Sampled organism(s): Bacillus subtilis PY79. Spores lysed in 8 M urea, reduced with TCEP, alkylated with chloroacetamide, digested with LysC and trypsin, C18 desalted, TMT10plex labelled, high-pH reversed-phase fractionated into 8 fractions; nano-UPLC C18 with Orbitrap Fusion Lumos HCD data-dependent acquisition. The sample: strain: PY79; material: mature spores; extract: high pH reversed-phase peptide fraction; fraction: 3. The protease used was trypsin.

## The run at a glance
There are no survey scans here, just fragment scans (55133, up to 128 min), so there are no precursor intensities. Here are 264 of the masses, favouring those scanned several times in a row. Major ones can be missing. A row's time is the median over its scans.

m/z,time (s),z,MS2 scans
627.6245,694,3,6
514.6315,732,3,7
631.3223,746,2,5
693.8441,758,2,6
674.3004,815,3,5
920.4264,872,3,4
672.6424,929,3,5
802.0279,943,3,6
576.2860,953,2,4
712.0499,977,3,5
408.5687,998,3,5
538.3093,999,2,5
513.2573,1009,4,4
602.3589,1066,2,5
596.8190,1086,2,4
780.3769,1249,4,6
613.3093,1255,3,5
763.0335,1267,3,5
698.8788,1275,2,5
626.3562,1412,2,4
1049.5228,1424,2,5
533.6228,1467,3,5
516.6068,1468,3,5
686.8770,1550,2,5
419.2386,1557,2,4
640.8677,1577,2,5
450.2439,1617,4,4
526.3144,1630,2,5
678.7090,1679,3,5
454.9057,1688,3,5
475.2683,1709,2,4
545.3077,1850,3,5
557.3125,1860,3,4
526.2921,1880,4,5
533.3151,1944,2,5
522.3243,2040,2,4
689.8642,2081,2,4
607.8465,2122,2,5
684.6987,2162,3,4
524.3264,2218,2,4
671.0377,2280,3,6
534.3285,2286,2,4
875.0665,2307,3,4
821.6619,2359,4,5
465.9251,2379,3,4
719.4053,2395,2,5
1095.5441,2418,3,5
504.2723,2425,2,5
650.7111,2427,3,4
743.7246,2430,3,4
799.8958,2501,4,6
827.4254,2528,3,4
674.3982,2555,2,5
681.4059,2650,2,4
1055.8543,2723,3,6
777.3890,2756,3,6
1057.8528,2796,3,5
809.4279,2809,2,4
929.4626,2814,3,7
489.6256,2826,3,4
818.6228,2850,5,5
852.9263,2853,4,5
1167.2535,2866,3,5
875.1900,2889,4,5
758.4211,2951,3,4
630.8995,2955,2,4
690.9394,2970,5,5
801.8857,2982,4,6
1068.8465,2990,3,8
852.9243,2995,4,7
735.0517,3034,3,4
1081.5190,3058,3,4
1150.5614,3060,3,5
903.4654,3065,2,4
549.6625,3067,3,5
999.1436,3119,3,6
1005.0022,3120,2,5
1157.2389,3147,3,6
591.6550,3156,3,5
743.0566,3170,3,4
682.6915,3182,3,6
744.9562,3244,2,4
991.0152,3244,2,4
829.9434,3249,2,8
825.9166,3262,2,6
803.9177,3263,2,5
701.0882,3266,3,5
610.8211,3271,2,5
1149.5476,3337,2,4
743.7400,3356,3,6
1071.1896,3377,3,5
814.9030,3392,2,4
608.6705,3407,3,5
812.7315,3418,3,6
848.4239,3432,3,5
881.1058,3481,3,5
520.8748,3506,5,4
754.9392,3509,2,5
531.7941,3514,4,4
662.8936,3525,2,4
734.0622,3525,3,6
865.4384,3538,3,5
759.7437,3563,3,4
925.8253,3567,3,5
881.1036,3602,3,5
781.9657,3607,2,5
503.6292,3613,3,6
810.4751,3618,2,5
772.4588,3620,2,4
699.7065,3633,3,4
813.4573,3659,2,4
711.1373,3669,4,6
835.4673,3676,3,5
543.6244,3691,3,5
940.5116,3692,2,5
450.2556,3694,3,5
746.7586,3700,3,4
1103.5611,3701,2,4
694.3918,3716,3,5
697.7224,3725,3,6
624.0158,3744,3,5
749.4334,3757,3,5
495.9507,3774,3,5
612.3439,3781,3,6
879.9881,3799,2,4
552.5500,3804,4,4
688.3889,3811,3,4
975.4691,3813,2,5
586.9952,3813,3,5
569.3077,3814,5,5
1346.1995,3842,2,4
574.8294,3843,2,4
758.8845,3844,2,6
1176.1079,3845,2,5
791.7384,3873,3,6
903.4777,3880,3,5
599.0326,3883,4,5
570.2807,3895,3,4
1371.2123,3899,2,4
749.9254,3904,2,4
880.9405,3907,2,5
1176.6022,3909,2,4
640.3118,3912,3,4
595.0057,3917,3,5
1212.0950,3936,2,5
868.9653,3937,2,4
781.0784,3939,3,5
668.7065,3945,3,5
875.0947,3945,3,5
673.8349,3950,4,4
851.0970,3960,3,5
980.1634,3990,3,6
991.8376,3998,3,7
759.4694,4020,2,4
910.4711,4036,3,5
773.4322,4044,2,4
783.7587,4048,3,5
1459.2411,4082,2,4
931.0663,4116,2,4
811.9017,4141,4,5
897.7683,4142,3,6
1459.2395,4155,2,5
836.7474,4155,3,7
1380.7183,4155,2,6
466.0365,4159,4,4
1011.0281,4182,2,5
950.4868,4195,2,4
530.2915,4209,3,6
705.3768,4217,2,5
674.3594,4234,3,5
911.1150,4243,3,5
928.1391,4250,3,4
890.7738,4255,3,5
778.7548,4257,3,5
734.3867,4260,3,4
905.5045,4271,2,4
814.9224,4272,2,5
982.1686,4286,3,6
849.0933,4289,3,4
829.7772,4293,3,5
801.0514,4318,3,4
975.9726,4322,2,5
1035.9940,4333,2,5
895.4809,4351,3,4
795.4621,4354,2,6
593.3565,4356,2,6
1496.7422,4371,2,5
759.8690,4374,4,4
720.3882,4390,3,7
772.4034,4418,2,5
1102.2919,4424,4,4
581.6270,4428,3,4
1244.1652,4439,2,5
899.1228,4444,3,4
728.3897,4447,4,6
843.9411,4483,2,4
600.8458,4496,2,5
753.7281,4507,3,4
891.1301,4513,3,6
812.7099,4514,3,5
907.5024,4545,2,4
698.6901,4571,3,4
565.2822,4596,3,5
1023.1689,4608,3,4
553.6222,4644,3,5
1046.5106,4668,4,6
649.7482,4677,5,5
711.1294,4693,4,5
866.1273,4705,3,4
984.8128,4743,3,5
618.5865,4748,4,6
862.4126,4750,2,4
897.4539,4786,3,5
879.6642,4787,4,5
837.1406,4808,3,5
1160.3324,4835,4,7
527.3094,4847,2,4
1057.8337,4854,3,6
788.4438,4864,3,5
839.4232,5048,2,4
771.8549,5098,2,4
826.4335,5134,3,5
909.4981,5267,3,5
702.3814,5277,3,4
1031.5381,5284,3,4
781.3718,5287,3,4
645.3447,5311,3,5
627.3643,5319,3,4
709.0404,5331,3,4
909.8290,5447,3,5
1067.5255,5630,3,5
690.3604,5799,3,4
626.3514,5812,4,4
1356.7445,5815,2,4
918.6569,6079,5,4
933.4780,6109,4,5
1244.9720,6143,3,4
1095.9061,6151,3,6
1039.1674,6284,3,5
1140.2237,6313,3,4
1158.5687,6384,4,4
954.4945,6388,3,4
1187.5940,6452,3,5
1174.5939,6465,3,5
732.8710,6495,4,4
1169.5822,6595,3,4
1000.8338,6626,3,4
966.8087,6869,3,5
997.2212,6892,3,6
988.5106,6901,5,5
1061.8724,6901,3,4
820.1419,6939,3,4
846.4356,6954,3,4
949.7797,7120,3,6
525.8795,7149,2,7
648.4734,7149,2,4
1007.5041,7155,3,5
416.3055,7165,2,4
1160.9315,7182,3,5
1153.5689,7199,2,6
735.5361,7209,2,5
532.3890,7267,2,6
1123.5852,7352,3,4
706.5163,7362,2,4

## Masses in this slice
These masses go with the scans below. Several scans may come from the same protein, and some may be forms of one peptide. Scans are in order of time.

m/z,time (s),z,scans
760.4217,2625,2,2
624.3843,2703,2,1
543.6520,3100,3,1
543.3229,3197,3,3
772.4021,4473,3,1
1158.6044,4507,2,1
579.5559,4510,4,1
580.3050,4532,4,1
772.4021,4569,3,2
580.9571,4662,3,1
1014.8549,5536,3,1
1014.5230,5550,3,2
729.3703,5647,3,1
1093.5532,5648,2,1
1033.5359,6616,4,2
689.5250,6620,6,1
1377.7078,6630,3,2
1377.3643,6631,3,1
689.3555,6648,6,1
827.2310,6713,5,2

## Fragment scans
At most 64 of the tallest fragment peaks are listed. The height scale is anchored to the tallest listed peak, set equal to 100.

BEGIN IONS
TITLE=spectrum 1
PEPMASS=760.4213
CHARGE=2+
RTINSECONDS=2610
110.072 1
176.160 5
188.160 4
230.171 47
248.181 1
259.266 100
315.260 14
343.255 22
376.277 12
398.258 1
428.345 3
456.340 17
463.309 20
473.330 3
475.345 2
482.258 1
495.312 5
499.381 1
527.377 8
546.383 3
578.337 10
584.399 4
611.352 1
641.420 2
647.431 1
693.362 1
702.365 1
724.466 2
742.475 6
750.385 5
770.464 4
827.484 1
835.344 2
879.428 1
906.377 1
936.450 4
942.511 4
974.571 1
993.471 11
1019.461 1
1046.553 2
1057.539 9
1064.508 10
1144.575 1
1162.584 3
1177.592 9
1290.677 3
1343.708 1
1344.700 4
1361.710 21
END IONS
ID: (tmt)-LLAGGEGDDSK(tmt) - 99%
From: 1-pyrroline-5-carboxylate dehydrogenase (rocA, P39634)
Assignments: whole tag 230.171 | a1 315.260 | b1 343.255 | y1 376.277 | a2 428.345 | b2 456.340 | y2 463.309 | a3 499.381 | b3 527.377 | y3 578.337 | b4 584.399 | b5 641.420 | y4 693.362 | y5 750.385 | b6 770.464 | b7 827.484 | y6 879.428 | y7 936.450 | b8 942.511 | y8 993.471 | b9 1057.539 | y9 1064.508 | b10 1144.575 | y10 1177.592

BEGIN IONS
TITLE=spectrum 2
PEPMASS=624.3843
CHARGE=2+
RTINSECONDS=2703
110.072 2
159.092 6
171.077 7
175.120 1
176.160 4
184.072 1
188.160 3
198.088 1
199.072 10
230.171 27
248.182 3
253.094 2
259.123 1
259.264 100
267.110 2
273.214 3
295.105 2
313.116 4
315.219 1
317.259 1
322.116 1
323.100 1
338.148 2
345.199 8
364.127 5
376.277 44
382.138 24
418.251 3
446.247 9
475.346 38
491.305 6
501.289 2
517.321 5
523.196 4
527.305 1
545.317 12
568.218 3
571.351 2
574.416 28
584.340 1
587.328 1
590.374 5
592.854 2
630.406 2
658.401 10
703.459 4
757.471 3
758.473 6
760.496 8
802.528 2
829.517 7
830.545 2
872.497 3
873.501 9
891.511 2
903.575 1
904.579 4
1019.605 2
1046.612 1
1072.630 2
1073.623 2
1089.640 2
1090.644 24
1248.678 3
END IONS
ID: (tmt)-DTVLVDK(tmt) - 99%
From: 1-pyrroline-5-carboxylate dehydrogenase (rocA, P39634)
Assignments: whole tag 230.171 | b1 345.199 | y1 376.277 | a2 418.251 | b2 446.247 | y2 491.305 | a3 517.321 | b3-H2O 527.305 | b3 545.317 | y3 590.374 | a4 630.406 | b4 658.401 | y4 703.459 | b5 757.471 | y5 802.528 | b6 872.497 | y6 903.575

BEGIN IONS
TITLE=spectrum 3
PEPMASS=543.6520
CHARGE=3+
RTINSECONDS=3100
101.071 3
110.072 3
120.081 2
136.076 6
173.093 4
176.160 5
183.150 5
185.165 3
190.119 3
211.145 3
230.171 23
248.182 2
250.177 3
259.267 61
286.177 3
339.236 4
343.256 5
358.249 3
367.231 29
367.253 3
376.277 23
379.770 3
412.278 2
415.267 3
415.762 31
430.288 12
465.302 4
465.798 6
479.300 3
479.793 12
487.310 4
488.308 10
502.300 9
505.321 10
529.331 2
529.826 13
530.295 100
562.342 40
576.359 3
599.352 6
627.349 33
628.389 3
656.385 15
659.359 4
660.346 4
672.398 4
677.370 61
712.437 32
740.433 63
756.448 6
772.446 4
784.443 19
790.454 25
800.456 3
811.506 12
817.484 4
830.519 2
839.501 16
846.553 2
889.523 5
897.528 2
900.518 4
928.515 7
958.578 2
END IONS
ID: (tmt)-HYPLVIN(deam)GEK(tmt) - 99%
From: 1-pyrroline-5-carboxylate dehydrogenase (rocA, P39634)
Assignments: imm(H) 110.072 | imm(Y) 136.076 | int PL-CO 183.150 | int PL 211.145 | whole tag 230.171 | a1 339.236 | b1 367.231 | y1 376.277 | y2-H2O 487.310 | a2 502.300 | y2 505.321 | b2 530.295 | y3 562.342 | a3 599.352 | b3 627.349 | y4-H2O 659.359 | y4-NH3 660.346 | y4 677.370 | a4 712.437 | b4 740.433 | y5-H2O 772.446 | y5 790.454 | a5 811.506 | b5 839.501 | y6 889.523

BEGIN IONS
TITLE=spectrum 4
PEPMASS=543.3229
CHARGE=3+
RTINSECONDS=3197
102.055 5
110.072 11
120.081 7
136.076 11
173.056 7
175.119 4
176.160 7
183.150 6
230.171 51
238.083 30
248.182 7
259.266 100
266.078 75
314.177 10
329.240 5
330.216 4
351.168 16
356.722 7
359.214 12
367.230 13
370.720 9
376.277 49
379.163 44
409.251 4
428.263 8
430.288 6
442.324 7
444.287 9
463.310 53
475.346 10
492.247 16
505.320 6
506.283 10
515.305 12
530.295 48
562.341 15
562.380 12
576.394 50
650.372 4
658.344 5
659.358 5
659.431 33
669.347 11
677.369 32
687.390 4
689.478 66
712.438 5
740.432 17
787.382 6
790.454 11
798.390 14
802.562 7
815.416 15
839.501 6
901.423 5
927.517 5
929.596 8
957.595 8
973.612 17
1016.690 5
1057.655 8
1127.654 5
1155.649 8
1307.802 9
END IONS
Against scan 3, this peptide measures about 0.99 Da lighter. The peaks in common include scan 3's b1, b2, b4, b5, y1, y2 and y3.
ID: (tmt)-HYPLVINGEK(tmt) - 99%
From: 1-pyrroline-5-carboxylate dehydrogenase (rocA, P39634)
Assignments: imm(E) 102.055 | imm(H) 110.072 | imm(Y) 136.076 | whole tag 230.171 | b3++ 314.177 | b1 367.230 | b4++ 370.720 | y1 376.277 | y2 505.320 | b2 530.295 | y3 562.341 | y4-NH3 659.358 | a4 712.438 | b4 740.432 | b5 839.501

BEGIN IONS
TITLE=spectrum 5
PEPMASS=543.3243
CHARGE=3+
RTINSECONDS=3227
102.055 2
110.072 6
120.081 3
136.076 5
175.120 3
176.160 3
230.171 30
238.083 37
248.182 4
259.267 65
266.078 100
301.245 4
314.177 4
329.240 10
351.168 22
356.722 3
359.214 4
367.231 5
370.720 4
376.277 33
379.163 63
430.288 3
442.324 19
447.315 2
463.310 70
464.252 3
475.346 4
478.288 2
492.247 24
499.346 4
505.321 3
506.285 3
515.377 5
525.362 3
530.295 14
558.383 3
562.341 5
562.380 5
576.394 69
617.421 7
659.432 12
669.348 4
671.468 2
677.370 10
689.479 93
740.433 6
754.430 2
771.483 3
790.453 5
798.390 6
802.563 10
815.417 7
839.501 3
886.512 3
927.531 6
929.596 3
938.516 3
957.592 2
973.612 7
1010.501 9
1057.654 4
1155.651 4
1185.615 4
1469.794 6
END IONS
The same precursor as scan 4. The peaks in common include that scan's b2, b3++, b4, b4++, b5, y1, y2 and y3.
ID: (tmt)-HYPLVINGEK(tmt) - 90%
From: 1-pyrroline-5-carboxylate dehydrogenase (rocA, P39634)
Assignments: imm(E) 102.055 | imm(H) 110.072 | imm(Y) 136.076 | whole tag 230.171 | b3++ 314.177 | b1 367.231 | b4++ 370.720 | y1 376.277 | y2 505.321 | b2 530.295 | y3 562.341 | b4 740.433 | b5 839.501

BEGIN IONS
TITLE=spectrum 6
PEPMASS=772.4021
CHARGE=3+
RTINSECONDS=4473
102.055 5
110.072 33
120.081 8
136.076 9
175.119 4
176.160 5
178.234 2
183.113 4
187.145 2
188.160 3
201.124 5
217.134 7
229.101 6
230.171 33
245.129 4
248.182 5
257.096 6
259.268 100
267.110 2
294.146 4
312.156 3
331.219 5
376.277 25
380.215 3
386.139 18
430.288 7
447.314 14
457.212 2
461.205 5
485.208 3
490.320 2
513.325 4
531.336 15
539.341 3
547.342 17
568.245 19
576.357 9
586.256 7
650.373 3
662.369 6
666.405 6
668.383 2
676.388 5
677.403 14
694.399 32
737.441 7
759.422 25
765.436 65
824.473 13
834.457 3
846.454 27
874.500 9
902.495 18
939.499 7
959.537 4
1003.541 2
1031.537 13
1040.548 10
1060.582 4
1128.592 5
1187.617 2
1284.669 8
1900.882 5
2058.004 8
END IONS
ID: (tmt)-TVTYAHEPFTDFTEAK(tmt) - 99%
From: 1-pyrroline-5-carboxylate dehydrogenase (rocA, P39634)
Assignments: imm(E) 102.055 | imm(H) 110.072 | imm(F) 120.081 | imm(Y) 136.076 | int VT-H2O 183.113 | int VT 201.124 | int PF-CO 217.134 | whole tag 230.171 | int PF 245.129 | int HE 267.110 | b1 331.219 | y1 376.277 | b2 430.288 | y2 447.314 | int PFTD 461.205 | b3-H2O 513.325 | b3 531.336 | y3 576.357 | a4 666.405 | b4-H2O 676.388 | y4 677.403 | b4 694.399 | a5 737.441 | b5 765.436 | y5 824.473 | a6 874.500 | b6 902.495 | y6 939.499 | a7 1003.541 | b7 1031.537 | y7 1040.548 | b8 1128.592 | y8 1187.617 | y9 1284.669

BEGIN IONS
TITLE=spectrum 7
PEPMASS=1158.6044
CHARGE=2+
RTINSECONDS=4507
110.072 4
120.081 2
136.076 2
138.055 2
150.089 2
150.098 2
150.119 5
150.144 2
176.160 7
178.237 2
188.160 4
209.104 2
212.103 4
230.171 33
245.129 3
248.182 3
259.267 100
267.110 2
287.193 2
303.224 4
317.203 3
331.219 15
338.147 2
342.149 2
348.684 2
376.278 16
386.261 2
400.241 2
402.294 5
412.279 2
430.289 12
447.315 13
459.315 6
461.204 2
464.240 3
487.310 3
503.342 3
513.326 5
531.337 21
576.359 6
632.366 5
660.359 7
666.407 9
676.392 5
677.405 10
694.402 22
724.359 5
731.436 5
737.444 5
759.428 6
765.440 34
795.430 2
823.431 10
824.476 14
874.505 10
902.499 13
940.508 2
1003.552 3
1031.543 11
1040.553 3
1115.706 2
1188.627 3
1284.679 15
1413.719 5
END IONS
ID: (tmt)-TVTYAHEPFTDFTEAK(tmt) as its M+1 isotope - 99%
From: 1-pyrroline-5-carboxylate dehydrogenase (rocA, P39634)
Assignments: imm(H) 110.072 | imm(F) 120.081 | imm(Y) 136.076 | int AH 209.104 | whole tag 230.171 | int PF 245.129 | int HE 267.110 | a1 303.224 | b1 331.219 | int AHE 338.147 | y1 376.278 | a2 402.294 | b2-H2O 412.279 | b2 430.289 | y2 447.315 | int PFTD 461.204 | a3 503.342 | b3-H2O 513.326 | b3 531.337 | y3 576.359 | a4 666.407 | b4-H2O 676.392 | y4 677.405 | b4 694.402 | a5 737.444 | b5 765.440 | y5 824.476 | a6 874.505 | b6 902.499 | a7 1003.552 | b7 1031.543 | y7 1040.553 | y9 1284.679 | y10 1413.719

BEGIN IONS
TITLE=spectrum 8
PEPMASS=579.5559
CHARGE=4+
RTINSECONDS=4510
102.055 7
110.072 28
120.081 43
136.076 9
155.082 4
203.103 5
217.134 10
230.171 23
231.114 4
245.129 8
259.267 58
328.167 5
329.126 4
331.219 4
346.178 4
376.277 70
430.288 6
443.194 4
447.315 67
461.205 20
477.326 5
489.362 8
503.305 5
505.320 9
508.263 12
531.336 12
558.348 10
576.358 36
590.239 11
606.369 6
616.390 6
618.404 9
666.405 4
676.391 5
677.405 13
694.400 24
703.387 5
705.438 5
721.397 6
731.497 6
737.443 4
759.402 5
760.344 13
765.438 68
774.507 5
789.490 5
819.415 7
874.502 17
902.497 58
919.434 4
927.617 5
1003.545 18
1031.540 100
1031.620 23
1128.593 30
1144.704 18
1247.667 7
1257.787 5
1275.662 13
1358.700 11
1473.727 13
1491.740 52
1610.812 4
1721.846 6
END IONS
Same neutral mass as scan 6, in a different charge state. The peaks in common include scan 6's b5, b6, b7, b8, y1, y2, y3 and y4.
ID: (tmt)-TVTYAHEPFTDFTEAK(tmt) - 99%
From: 1-pyrroline-5-carboxylate dehydrogenase (rocA, P39634)
Assignments: imm(E) 102.055 | imm(H) 110.072 | imm(F) 120.081 | imm(Y) 136.076 | int PF-CO 217.134 | whole tag 230.171 | int PF 245.129 | int PFT-H2O 328.167 | b1 331.219 | int PFT 346.178 | y1 376.277 | b2 430.288 | y2 447.315 | int PFTD 461.205 | b3 531.336 | y3-H2O 558.348 | y3 576.358 | a4 666.405 | b4-H2O 676.391 | y4 677.405 | b4 694.400 | a5 737.443 | b5 765.438 | a6 874.502 | b6 902.497 | a7 1003.545 | b7 1031.540 | b8 1128.593 | a9 1247.667 | b9 1275.662 | b10-H2O 1358.700 | b11-H2O 1473.727 | b11 1491.740 | b13-H2O 1721.846
Probably co-isolated: (tmt)-K(tmt)SDIELIHC(cam)GADLVER (4+, m/z 579.07): y7 759.402 | b3 789.490 | y8 919.434 | b5 1031.620 | b6 1144.704 | b7 1257.787

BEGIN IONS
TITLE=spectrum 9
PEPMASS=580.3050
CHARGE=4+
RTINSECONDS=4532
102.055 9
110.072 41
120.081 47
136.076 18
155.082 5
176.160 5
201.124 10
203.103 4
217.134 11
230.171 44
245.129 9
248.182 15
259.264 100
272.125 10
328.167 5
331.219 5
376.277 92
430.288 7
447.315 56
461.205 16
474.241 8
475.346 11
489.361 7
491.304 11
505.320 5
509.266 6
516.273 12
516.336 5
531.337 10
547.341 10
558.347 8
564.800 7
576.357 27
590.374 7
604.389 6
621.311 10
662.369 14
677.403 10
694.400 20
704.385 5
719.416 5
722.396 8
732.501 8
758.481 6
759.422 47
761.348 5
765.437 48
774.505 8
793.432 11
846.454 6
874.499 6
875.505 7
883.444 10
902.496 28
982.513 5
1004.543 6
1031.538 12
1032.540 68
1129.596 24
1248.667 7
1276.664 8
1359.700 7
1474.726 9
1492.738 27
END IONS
ID: (tmt)-TVTYAHEPFTDFTEAK(tmt) as its M+3 isotope - 99%
From: 1-pyrroline-5-carboxylate dehydrogenase (rocA, P39634)
Assignments: imm(E) 102.055 | imm(H) 110.072 | imm(F) 120.081 | imm(Y) 136.076 | int VT 201.124 | int PF-CO 217.134 | whole tag 230.171 | int PF 245.129 | b1 331.219 | y1 376.277 | b2 430.288 | y2 447.315 | int PFTD 461.205 | b7++ 516.273 | b3 531.337 | y3-H2O 558.347 | b8++ 564.800 | y3 576.357 | y4 677.403 | b4 694.400 | b5 765.437 | a6 874.499 | a6 iso1 875.505 | b6 902.496 | b7 1031.538 | b7 iso1 1032.540

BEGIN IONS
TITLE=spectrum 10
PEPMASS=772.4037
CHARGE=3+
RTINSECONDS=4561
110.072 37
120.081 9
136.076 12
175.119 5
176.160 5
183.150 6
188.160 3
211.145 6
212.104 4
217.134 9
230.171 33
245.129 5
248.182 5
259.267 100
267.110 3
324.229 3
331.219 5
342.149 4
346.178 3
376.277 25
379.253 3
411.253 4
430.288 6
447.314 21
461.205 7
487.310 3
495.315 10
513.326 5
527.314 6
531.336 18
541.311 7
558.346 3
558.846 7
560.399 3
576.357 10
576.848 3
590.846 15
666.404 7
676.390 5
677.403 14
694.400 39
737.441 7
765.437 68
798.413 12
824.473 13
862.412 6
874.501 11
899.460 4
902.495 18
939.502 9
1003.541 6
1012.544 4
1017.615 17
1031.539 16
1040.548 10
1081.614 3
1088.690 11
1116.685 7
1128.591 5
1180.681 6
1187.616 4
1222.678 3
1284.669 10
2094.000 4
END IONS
Same precursor as scan 6. Shared peaks include that scan's y2, y3, y4, y5, y6, y7, y8 and y9.
ID: (tmt)-TVTYAHEPFTDFTEAK(tmt) - 99%
From: 1-pyrroline-5-carboxylate dehydrogenase (rocA, P39634)
Assignments: imm(H) 110.072 | imm(F) 120.081 | imm(Y) 136.076 | int PF-CO 217.134 | whole tag 230.171 | int PF 245.129 | int HE 267.110 | b1 331.219 | int PFT 346.178 | y1 376.277 | b2 430.288 | y2 447.314 | int PFTD 461.205 | b3-H2O 513.326 | b3 531.336 | y3-H2O 558.346 | y3 576.357 | a4 666.404 | b4-H2O 676.390 | y4 677.403 | b4 694.400 | a5 737.441 | b5 765.437 | y5 824.473 | a6 874.501 | b6 902.495 | y6 939.502 | a7 1003.541 | b7 1031.539 | y7 1040.548 | b8 1128.591 | y8 1187.616 | y9 1284.669

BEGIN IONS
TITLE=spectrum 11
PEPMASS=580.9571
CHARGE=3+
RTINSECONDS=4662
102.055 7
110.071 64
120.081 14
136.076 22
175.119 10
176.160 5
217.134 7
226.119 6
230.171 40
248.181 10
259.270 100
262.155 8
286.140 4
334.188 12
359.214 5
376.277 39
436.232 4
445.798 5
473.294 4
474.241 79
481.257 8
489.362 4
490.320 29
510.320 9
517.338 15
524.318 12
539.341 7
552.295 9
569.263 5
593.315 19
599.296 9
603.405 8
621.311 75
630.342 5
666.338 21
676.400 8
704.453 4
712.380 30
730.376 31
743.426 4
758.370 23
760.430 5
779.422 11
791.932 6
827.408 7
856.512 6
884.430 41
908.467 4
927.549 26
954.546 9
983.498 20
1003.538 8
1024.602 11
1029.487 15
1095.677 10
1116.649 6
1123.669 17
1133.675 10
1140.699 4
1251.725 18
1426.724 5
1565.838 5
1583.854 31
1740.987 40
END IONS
ID: (tmt)-EDFHVGN(deam)LYFNR - 99%
From: 1-pyrroline-5-carboxylate dehydrogenase (rocA, P39634)
Assignments: imm(E) 102.055 | imm(H) 110.071 | imm(F) 120.081 | imm(Y) 136.076 | y1 175.119 | whole tag 230.171 | int GN(deam)L 286.140 | b1 359.214 | y3 436.232 | b2 474.241 | a3 593.315 | y4 599.296 | b3 621.311 | y5 712.380 | a4 730.376 | b4 758.370 | y6 827.408 | y7 884.430 | y8 983.498 | b7 1029.487

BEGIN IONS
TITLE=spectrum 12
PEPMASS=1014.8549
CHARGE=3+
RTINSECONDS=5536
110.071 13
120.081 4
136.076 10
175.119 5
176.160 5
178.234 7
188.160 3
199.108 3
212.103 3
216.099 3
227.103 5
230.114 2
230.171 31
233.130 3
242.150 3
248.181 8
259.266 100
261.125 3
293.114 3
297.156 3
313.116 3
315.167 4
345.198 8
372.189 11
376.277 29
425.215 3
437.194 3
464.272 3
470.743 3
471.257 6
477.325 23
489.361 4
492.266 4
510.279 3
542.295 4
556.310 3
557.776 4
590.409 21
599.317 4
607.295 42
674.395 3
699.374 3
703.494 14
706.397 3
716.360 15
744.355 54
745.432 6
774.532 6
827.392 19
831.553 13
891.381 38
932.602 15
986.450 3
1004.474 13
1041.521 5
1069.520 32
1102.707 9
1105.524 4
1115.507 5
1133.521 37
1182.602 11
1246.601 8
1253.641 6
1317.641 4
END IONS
ID: (tmt)-DFDHM(ox)LEIANN(deam)TEYGLTGALLTK(tmt) as its M+1 isotope - 45% / (tmt)-DFDHM(ox)LEIAN(deam)NTEYGLTGALLTK(tmt) as its M+1 isotope - 35% / (tmt)-DFDHM(ox)LEIAN(deam)N(deam)TEYGLTGALLTK(tmt) - 5%
Deamidation and a 13C precursor both add about 1 Da.
From: 1-pyrroline-5-carboxylate dehydrogenase (rocA, P39634)
Assignments (top candidate): imm(H) 110.071 | imm(F) 120.081 | imm(Y) 136.076 | int TGA-H2O 212.103 | int TGA 230.114 | whole tag 230.171 | int M(ox)L-CO 233.130 | int GAL 242.150 | int M(ox)L 261.125 | int EY 293.114 | b1 345.198 | y1 376.277 | b5-H2O++ 437.194 | a2 464.272 | y2 477.325 | b2 492.266 | y3 590.409 | b3 607.295 | y4 703.494 | a4 716.360 | b4 744.355 | y5 774.532 | b5-CH4SO 827.392 | y6 831.553 | y7 932.602 | b6 1004.474 | b7-CH4SO 1069.520 | y9 1102.707 | a7 1105.524 | b7-H2O 1115.507 | b7 1133.521 | b8-CH4SO 1182.602 | b8 1246.601 | b9-CH4SO 1253.641 | b9 1317.641

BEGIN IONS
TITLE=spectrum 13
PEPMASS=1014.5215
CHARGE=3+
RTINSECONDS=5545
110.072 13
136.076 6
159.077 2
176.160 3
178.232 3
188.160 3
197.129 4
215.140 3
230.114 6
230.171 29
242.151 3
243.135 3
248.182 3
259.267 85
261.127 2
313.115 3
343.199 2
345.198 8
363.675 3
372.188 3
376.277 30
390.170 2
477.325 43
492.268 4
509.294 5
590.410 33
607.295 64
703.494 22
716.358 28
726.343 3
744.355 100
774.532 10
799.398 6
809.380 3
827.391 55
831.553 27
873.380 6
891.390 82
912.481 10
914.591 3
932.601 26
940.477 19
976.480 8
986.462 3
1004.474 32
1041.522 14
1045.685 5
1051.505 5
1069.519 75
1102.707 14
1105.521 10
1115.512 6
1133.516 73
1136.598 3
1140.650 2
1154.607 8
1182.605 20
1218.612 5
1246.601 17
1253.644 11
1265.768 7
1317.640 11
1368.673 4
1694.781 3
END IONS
ID: (tmt)-DFDHM(ox)LEIANNTEYGLTGALLTK(tmt) as its M+1 isotope - 55% / (tmt)-DFDHM(ox)LEIANN(deam)TEYGLTGALLTK(tmt) - 25% / (tmt)-DFDHM(ox)LEIAN(deam)NTEYGLTGALLTK(tmt) - 5%
Deamidation and a 13C precursor both add about 1 Da.
From: 1-pyrroline-5-carboxylate dehydrogenase (rocA, P39634)
Assignments (top candidate): imm(H) 110.072 | imm(Y) 136.076 | int TG 159.077 | int LT-H2O 197.129 | int LT 215.140 | int TGA 230.114 | whole tag 230.171 | int GAL 242.151 | int LE 243.135 | int M(ox)L 261.127 | int LTGA 343.199 | b1 345.198 | b4-H2O++ 363.675 | y1 376.277 | int M(ox)LE 390.170 | y2 477.325 | b2 492.268 | y3 590.410 | b3 607.295 | y4 703.494 | a4 716.358 | b4-H2O 726.343 | b4 744.355 | y5 774.532 | b5-CH4SO 827.391 | y6 831.553 | b5-H2O 873.380 | b5 891.390 | y7-H2O 914.591 | y7 932.601 | b6-CH4SO 940.477 | a6 976.480 | b6-H2O 986.462 | b6 1004.474 | y8 1045.685 | b7-CH4SO 1069.519 | y9 1102.707 | b17++ 1105.521 | b7-H2O 1115.512 | b7 1133.516 | b8-CH4SO 1182.605 | a8 1218.612 | b8 1246.601 | b9-CH4SO 1253.644 | y10 1265.768 | b9 1317.640

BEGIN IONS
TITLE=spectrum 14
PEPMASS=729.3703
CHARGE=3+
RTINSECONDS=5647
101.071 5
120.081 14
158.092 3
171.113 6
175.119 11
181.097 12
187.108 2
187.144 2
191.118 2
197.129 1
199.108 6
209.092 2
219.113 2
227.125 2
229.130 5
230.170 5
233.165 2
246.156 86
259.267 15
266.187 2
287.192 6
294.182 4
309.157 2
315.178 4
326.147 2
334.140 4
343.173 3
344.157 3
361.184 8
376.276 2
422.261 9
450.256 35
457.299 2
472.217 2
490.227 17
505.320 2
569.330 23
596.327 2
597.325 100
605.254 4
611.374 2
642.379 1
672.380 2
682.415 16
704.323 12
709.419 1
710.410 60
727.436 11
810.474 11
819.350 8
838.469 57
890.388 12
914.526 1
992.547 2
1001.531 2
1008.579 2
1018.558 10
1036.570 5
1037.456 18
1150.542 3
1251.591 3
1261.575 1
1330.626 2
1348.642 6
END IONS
ID: (tmt)-GYFIQPTIFADVDEN(deam)AR - 99%
From: 1-pyrroline-5-carboxylate dehydrogenase (rocA, P39634)
Assignments: imm(Q) 101.071 | imm(F) 120.081 | y1-NH3 158.092 | int PT-CO 171.113 | y1 175.119 | y3++ 181.097 | int FA-CO 191.118 | int PT 199.108 | int FA 219.113 | y2-NH3 229.130 | whole tag 230.170 | y2 246.156 | b1 287.192 | int FAD 334.140 | y3-H2O 343.173 | y3-NH3 344.157 | y3 361.184 | a2 422.261 | b2 450.256 | y4-H2O 472.217 | y4 490.227 | a3 569.330 | b3 597.325 | y5 605.254 | a4 682.415 | y6 704.323 | b4 710.410 | a5 810.474 | y7 819.350 | b5 838.469 | y8 890.388 | a7 1008.579 | b7-H2O 1018.558 | b7 1036.570 | y9 1037.456 | y10 1150.542 | y11 1251.591 | y12-H2O 1330.626 | y12 1348.642

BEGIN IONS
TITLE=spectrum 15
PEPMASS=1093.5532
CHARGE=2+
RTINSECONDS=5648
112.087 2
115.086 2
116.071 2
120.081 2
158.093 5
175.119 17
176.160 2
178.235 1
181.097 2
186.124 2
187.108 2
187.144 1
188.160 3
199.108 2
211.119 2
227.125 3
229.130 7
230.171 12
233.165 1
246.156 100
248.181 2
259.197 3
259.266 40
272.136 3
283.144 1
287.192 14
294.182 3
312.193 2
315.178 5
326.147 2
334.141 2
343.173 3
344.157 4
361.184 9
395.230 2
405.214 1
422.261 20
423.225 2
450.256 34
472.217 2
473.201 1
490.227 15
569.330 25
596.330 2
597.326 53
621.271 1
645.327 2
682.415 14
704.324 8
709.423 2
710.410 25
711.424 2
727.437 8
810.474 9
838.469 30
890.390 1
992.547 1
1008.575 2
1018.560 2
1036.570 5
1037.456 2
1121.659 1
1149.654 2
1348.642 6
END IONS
Same neutral mass as scan 14, in a different charge state and at about the same time. The peaks in common include that scan's y1, y2, y3, y4, y6, y8, y9 and y12.
ID: (tmt)-GYFIQPTIFADVDEN(deam)AR - 99%
From: 1-pyrroline-5-carboxylate dehydrogenase (rocA, P39634)
Assignments: imm(R-NH3) 112.087 | imm(F) 120.081 | y1-NH3 158.093 | y1 175.119 | int PT-H2O 181.097 | int PT 199.108 | y2-NH3 229.130 | whole tag 230.171 | y2 246.156 | a1 259.197 | b1 287.192 | int PTI-H2O 294.182 | int PTI 312.193 | int FAD 334.141 | y3-H2O 343.173 | y3-NH3 344.157 | y3 361.184 | a2 422.261 | b2 450.256 | y4-H2O 472.217 | y4-NH3 473.201 | y4 490.227 | a3 569.330 | b3 597.326 | int PTIFAD 645.327 | a4 682.415 | y6 704.324 | b4 710.410 | a5 810.474 | b5 838.469 | y8 890.390 | a7 1008.575 | b7-H2O 1018.560 | b7 1036.570 | y9 1037.456 | a8 1121.659 | b8 1149.654 | y12 1348.642

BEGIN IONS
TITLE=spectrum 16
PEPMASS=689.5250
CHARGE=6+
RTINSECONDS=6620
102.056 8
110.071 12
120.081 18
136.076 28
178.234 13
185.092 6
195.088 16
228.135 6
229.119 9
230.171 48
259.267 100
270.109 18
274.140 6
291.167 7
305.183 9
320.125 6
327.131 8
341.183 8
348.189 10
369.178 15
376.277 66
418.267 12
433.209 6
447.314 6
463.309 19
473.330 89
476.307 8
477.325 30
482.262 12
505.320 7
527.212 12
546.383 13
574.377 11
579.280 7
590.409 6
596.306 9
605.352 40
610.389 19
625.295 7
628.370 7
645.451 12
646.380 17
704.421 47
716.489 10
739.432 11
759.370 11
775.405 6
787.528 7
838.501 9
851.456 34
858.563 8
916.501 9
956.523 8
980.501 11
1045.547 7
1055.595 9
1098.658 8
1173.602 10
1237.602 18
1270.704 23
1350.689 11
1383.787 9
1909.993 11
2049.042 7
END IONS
ID: (tmt)-FVEVM(ox)EEAGLPN(deam)GVLNYIPGDGAEIGDFLVEHPK(tmt) as its M+1 isotope - 60% / (tmt)-FVEVM(ox)EEAGLPNGVLNYIPGDGAEIGDFLVEHPK(tmt) as its M+2 isotope - 15% / (tmt)-FVEVM(ox)EEAGLPNGVLN(deam)YIPGDGAEIGDFLVEHPK(tmt) as its M+1 isotope - 10%
Deamidation and a 13C precursor both add about 1 Da.
From: 1-pyrroline-5-carboxylate dehydrogenase (rocA, P39634)
Assignments (top candidate): imm(E) 102.056 | imm(H) 110.071 | imm(F) 120.081 | imm(Y) 136.076 | int LN 228.135 | int VE 229.119 | whole tag 230.171 | int PN(deam)G 270.109 | int GDF 320.125 | int PGDG 327.131 | int PN(deam)GV 369.178 | y1 376.277 | int IGDF 433.209 | y2 473.330 | b2 476.307 | int PN(deam)GVL 482.262 | int PGDGAE 527.212 | int PN(deam)GVLN 596.306 | b3 605.352 | y3 610.389 | b4 704.421 | y4 739.432 | y5 838.501 | b5 851.456 | b6-CH4SO 916.501 | b6 980.501 | b7-CH4SO 1045.547 | y7 1098.658 | b9-CH4SO 1173.602 | b9 1237.602 | y9 1270.704 | b10 1350.689 | y10 1383.787 | y16 1909.993

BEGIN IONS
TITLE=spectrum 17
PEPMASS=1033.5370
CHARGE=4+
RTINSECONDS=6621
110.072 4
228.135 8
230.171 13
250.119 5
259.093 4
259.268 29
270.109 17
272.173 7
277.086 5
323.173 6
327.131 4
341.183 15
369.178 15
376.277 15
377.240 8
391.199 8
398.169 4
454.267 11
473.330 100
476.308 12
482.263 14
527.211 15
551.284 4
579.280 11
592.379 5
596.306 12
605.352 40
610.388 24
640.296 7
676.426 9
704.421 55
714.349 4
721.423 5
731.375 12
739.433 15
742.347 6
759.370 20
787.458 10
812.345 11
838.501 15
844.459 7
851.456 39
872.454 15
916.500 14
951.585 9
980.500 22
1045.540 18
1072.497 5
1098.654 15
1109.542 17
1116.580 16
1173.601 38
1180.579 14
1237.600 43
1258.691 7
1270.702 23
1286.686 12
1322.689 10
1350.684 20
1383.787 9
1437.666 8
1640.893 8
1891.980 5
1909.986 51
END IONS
ID: (tmt)-FVEVM(ox)EEAGLPNGVLNYIPGDGAEIGDFLVEHPK(tmt) as its M+1 isotope - 70% / (tmt)-FVEVM(ox)EEAGLPN(deam)GVLNYIPGDGAEIGDFLVEHPK(tmt) - 20%
Deamidation and a 13C precursor both add about 1 Da.
From: 1-pyrroline-5-carboxylate dehydrogenase (rocA, P39634)
Assignments (top candidate): imm(H) 110.072 | int LN 228.135 | whole tag 230.171 | int EE 259.093 | int PGD 270.109 | int M(ox)E 277.086 | int PGDG 327.131 | y1 376.277 | b1 377.240 | int LNY 391.199 | int PGDGA 398.169 | y2 473.330 | b2 476.308 | int PGDGAE 527.211 | y3-H2O 592.379 | b3 605.352 | y3 610.388 | a4 676.426 | b4 704.421 | y4-H2O 721.423 | y4 739.433 | b5-CH4SO 787.458 | y5 838.501 | b5 851.456 | b6-CH4SO 916.500 | y6 951.585 | b6 980.500 | b7-CH4SO 1045.540 | y7 1098.654 | b7 1109.542 | b8-CH4SO 1116.580 | b9-CH4SO 1173.601 | b8 1180.579 | b9 1237.600 | y9 1270.702 | b10-CH4SO 1286.686 | a10 1322.689 | b10 1350.684 | y10 1383.787 | y13 1640.893 | y16-H2O 1891.980 | y16 1909.986

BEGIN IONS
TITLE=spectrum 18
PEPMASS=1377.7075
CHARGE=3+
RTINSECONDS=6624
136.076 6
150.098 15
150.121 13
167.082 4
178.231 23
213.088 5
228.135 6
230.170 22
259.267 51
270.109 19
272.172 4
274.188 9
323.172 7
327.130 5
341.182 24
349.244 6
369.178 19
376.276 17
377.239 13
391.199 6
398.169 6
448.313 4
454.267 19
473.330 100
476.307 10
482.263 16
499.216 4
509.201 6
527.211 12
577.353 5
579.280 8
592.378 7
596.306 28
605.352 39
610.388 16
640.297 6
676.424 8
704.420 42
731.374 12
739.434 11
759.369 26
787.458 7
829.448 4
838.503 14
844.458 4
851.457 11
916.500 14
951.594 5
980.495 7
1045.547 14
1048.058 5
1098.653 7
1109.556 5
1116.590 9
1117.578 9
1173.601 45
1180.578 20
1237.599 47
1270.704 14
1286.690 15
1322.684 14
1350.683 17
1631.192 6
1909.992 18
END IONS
ID: (tmt)-FVEVM(ox)EEAGLPN(deam)GVLNYIPGDGAEIGDFLVEHPK(tmt) - 65% / (tmt)-FVEVM(ox)EEAGLPNGVLN(deam)YIPGDGAEIGDFLVEHPK(tmt) - 10% / (tmt)-FVEVM(ox)EEAGLPNGVLNYIPGDGAEIGDFLVEHPK(tmt) as its M+1 isotope - 10%
Deamidation and a 13C precursor both add about 1 Da.
From: 1-pyrroline-5-carboxylate dehydrogenase (rocA, P39634)
Assignments (top candidate): imm(Y) 136.076 | int PN(deam) 213.088 | int LN 228.135 | whole tag 230.170 | int PN(deam)G 270.109 | int PGDG 327.130 | a1 349.244 | int PN(deam)GV 369.178 | y1 376.276 | b1 377.239 | int LNY 391.199 | int PGDGA 398.169 | a2 448.313 | y2 473.330 | b2 476.307 | int PN(deam)GVL 482.263 | int PGDGAE 527.211 | a3 577.353 | y3-H2O 592.378 | int PN(deam)GVLN 596.306 | b3 605.352 | y3 610.388 | a4 676.424 | b4 704.420 | y4 739.434 | b5-CH4SO 787.458 | y5 838.503 | b5 851.457 | b6-CH4SO 916.500 | y6 951.594 | b6 980.495 | b7-CH4SO 1045.547 | y7 1098.653 | b9-CH4SO 1173.601 | b8 1180.578 | b9 1237.599 | y9 1270.704 | b10-CH4SO 1286.690 | a10 1322.684 | b10 1350.683 | y16 1909.992

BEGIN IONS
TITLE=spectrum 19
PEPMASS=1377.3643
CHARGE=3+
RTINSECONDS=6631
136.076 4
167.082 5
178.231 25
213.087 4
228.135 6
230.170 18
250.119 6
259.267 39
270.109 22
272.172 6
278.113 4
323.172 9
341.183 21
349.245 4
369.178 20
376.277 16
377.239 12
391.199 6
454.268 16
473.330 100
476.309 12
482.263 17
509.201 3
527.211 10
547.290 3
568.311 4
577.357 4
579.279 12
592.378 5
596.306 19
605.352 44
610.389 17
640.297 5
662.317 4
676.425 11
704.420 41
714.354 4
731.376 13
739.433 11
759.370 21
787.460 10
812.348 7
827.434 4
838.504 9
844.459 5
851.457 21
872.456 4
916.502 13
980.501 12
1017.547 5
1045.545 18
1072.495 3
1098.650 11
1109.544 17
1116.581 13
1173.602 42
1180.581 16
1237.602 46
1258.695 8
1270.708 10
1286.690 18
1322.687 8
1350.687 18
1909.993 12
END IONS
ID: (tmt)-FVEVM(ox)EEAGLPNGVLNYIPGDGAEIGDFLVEHPK(tmt) - 90%
From: 1-pyrroline-5-carboxylate dehydrogenase (rocA, P39634)
Assignments: imm(Y) 136.076 | int LN 228.135 | whole tag 230.170 | int NY-CO 250.119 | int PGD 270.109 | int NY 278.113 | a1 349.245 | y1 376.277 | b1 377.239 | int LNY 391.199 | y2 473.330 | b2 476.309 | int PGDGAE 527.211 | a3 577.357 | y3-H2O 592.378 | b3 605.352 | y3 610.389 | a4 676.425 | b4 704.420 | y4 739.433 | b5-CH4SO 787.460 | y5 838.504 | b5 851.457 | b6-CH4SO 916.502 | b6 980.501 | b7-CH4SO 1045.545 | y7 1098.650 | b7 1109.544 | b8-CH4SO 1116.581 | b9-CH4SO 1173.602 | b8 1180.581 | b9 1237.602 | y9 1270.708 | b10-CH4SO 1286.690 | a10 1322.687 | b10 1350.687 | y16 1909.993

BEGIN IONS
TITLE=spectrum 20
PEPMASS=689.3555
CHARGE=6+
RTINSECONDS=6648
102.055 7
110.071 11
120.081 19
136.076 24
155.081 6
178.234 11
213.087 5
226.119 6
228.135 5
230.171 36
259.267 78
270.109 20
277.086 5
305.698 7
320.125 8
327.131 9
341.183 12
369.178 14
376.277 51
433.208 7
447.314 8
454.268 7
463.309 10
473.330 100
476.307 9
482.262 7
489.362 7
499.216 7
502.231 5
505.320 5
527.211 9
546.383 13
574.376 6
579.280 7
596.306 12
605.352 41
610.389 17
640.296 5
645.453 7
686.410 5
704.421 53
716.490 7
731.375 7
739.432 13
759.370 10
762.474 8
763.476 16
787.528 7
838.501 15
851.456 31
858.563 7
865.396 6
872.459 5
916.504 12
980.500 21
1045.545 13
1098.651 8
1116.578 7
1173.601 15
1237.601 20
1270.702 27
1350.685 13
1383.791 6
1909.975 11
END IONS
Against scan 19, the neutral mass is about 1.02 Da heavier. Shared peaks include scan 19's y1, y2, y3, y4, y5, y7, y9 and y16.
ID: (tmt)-FVEVM(ox)EEAGLPN(deam)GVLNYIPGDGAEIGDFLVEHPK(tmt) - 70% / (tmt)-FVEVM(ox)EEAGLPNGVLN(deam)YIPGDGAEIGDFLVEHPK(tmt) - 15% / something unlisted - 15%
From: 1-pyrroline-5-carboxylate dehydrogenase (rocA, P39634)
Assignments (top candidate): imm(E) 102.055 | imm(H) 110.071 | imm(F) 120.081 | imm(Y) 136.076 | int PG 155.081 | int PN(deam) 213.087 | int LN 228.135 | whole tag 230.171 | int PN(deam)G 270.109 | int M(ox)E 277.086 | y3++ 305.698 | int GDF 320.125 | int PGDG 327.131 | int PN(deam)GV 369.178 | y1 376.277 | int IGDF 433.208 | y2 473.330 | b2 476.307 | int PN(deam)GVL 482.262 | int PGDGAE 527.211 | int PN(deam)GVLN 596.306 | b3 605.352 | y3 610.389 | b4-H2O 686.410 | b4 704.421 | y4 739.432 | y5 838.501 | b5 851.456 | b6-CH4SO 916.504 | b6 980.500 | b7-CH4SO 1045.545 | y7 1098.651 | b8-CH4SO 1116.578 | b9-CH4SO 1173.601 | b9 1237.601 | y9 1270.702 | b10 1350.685 | y10 1383.791 | y16 1909.975

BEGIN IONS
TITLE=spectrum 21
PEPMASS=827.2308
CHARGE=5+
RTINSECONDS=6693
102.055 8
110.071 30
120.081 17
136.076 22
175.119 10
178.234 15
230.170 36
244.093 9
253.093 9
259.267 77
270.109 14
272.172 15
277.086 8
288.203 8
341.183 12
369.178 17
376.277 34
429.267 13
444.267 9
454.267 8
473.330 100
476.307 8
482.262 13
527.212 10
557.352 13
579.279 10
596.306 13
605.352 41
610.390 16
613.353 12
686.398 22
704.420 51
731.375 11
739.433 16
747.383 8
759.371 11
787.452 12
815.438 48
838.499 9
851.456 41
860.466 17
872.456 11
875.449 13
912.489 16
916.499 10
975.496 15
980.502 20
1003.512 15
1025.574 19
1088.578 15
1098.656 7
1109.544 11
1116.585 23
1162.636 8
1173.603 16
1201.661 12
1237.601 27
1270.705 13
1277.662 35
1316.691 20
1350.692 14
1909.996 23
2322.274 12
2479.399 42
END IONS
ID: (tmt)-FVEVM(ox)EEAGLPNGVLNYIPGDGAEIGDFLVEHPK(tmt) as its M+2 isotope - 55% / (tmt)-FVEVM(ox)EEAGLPN(deam)GVLNYIPGDGAEIGDFLVEHPK(tmt) as its M+1 isotope - 25% / (tmt)-FVEVM(ox)EEAGLPNGVLN(deam)YIPGDGAEIGDFLVEHPK(tmt) as its M+1 isotope - 5%
Deamidation and a 13C precursor both add about 1 Da.
From: 1-pyrroline-5-carboxylate dehydrogenase (rocA, P39634)
Assignments (top candidate): imm(E) 102.055 | imm(H) 110.071 | imm(F) 120.081 | imm(Y) 136.076 | whole tag 230.170 | int DGA 244.093 | int PGD 270.109 | int M(ox)E 277.086 | y1 376.277 | y2 473.330 | b2 476.307 | int PGDGAE 527.212 | b3 605.352 | y3 610.390 | b4 704.420 | y4 739.433 | b5-CH4SO 787.452 | y5 838.499 | b5 851.456 | b6-CH4SO 916.499 | b6 980.502 | y7 1098.656 | b7 1109.544 | b8-CH4SO 1116.585 | b9-CH4SO 1173.603 | b9 1237.601 | y9 1270.705 | b10 1350.692 | y16 1909.996

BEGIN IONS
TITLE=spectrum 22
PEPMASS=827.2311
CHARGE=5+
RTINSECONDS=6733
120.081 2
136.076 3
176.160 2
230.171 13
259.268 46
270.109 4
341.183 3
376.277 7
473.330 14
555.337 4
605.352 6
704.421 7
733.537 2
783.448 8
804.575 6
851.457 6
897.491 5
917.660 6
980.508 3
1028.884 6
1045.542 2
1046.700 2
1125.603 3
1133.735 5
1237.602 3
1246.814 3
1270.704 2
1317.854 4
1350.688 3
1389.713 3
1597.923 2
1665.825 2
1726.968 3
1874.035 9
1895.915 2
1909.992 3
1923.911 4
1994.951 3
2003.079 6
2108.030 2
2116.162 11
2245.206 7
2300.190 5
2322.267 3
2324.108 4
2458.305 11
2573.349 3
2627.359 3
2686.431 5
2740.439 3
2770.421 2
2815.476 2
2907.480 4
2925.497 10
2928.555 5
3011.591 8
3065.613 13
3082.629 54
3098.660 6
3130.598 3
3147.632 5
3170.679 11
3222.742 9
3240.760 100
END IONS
ID: (tmt)-FVEVM(ox)EEAGLPNGVLNYIPGDGAEIGDFLVEHPK(tmt) as its M+2 isotope - 60% / (tmt)-FVEVM(ox)EEAGLPN(deam)GVLNYIPGDGAEIGDFLVEHPK(tmt) as its M+1 isotope - 25% / something unlisted - 15%
Deamidation and a 13C precursor both add about 1 Da.
From: 1-pyrroline-5-carboxylate dehydrogenase (rocA, P39634)
Assignments (top candidate): imm(F) 120.081 | imm(Y) 136.076 | whole tag 230.171 | y1 376.277 | y2 473.330 | b3 605.352 | b4 704.421 | b5 851.457 | b6 980.508 | b7-CH4SO 1045.542 | b9 1237.602 | y9 1270.704 | b10 1350.688 | y16 1909.992 | y19 2300.190

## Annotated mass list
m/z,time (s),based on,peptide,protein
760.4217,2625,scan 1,(tmt)-LLAGGEGDDSK(tmt),rocA
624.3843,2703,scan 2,(tmt)-DTVLVDK(tmt),rocA
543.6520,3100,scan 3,(tmt)-HYPLVIN(deam)GEK(tmt),rocA
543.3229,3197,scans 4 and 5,(tmt)-HYPLVINGEK(tmt),rocA
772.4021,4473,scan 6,(tmt)-TVTYAHEPFTDFTEAK(tmt),rocA
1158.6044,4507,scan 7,(tmt)-TVTYAHEPFTDFTEAK(tmt) as its M+1 isotope,rocA
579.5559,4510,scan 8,(tmt)-TVTYAHEPFTDFTEAK(tmt),rocA
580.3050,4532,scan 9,(tmt)-TVTYAHEPFTDFTEAK(tmt) as its M+3 isotope,rocA
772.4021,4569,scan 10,(tmt)-TVTYAHEPFTDFTEAK(tmt),rocA
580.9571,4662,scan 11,(tmt)-EDFHVGN(deam)LYFNR,rocA
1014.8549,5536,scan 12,(tmt)-DFDHM(ox)LEIANN(deam)TEYGLTGALLTK(tmt) as its M+1 isotope (uncertain),rocA
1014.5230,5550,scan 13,(tmt)-DFDHM(ox)LEIANNTEYGLTGALLTK(tmt) as its M+1 isotope (uncertain),rocA
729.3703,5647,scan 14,(tmt)-GYFIQPTIFADVDEN(deam)AR,rocA
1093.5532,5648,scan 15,(tmt)-GYFIQPTIFADVDEN(deam)AR,rocA
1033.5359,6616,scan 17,(tmt)-FVEVM(ox)EEAGLPNGVLNYIPGDGAEIGDFLVEHPK(tmt) as its M+1 isotope (uncertain),rocA
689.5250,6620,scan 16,(tmt)-FVEVM(ox)EEAGLPN(deam)GVLNYIPGDGAEIGDFLVEHPK(tmt) as its M+1 isotope (uncertain),rocA
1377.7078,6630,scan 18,(tmt)-FVEVM(ox)EEAGLPN(deam)GVLNYIPGDGAEIGDFLVEHPK(tmt) (uncertain),rocA
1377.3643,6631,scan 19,(tmt)-FVEVM(ox)EEAGLPNGVLNYIPGDGAEIGDFLVEHPK(tmt),rocA
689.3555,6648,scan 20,(tmt)-FVEVM(ox)EEAGLPN(deam)GVLNYIPGDGAEIGDFLVEHPK(tmt) (uncertain),rocA
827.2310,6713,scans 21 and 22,(tmt)-FVEVM(ox)EEAGLPNGVLNYIPGDGAEIGDFLVEHPK(tmt) as its M+2 isotope (uncertain),rocA

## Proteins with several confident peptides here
- Scans 1, 2, 3, 4, 5, 6, 7, 8, 9, 10, 11, 12, 13, 14, 15, 16, 17, 18, 19, 20, 21 and 22: 8 peptides of 1-pyrroline-5-carboxylate dehydrogenase (rocA, P39634). These scans cover residues 2-17, 36-45, 217-250, 291-297, 384-411, 429-451 and 461-472 of its 515 residues.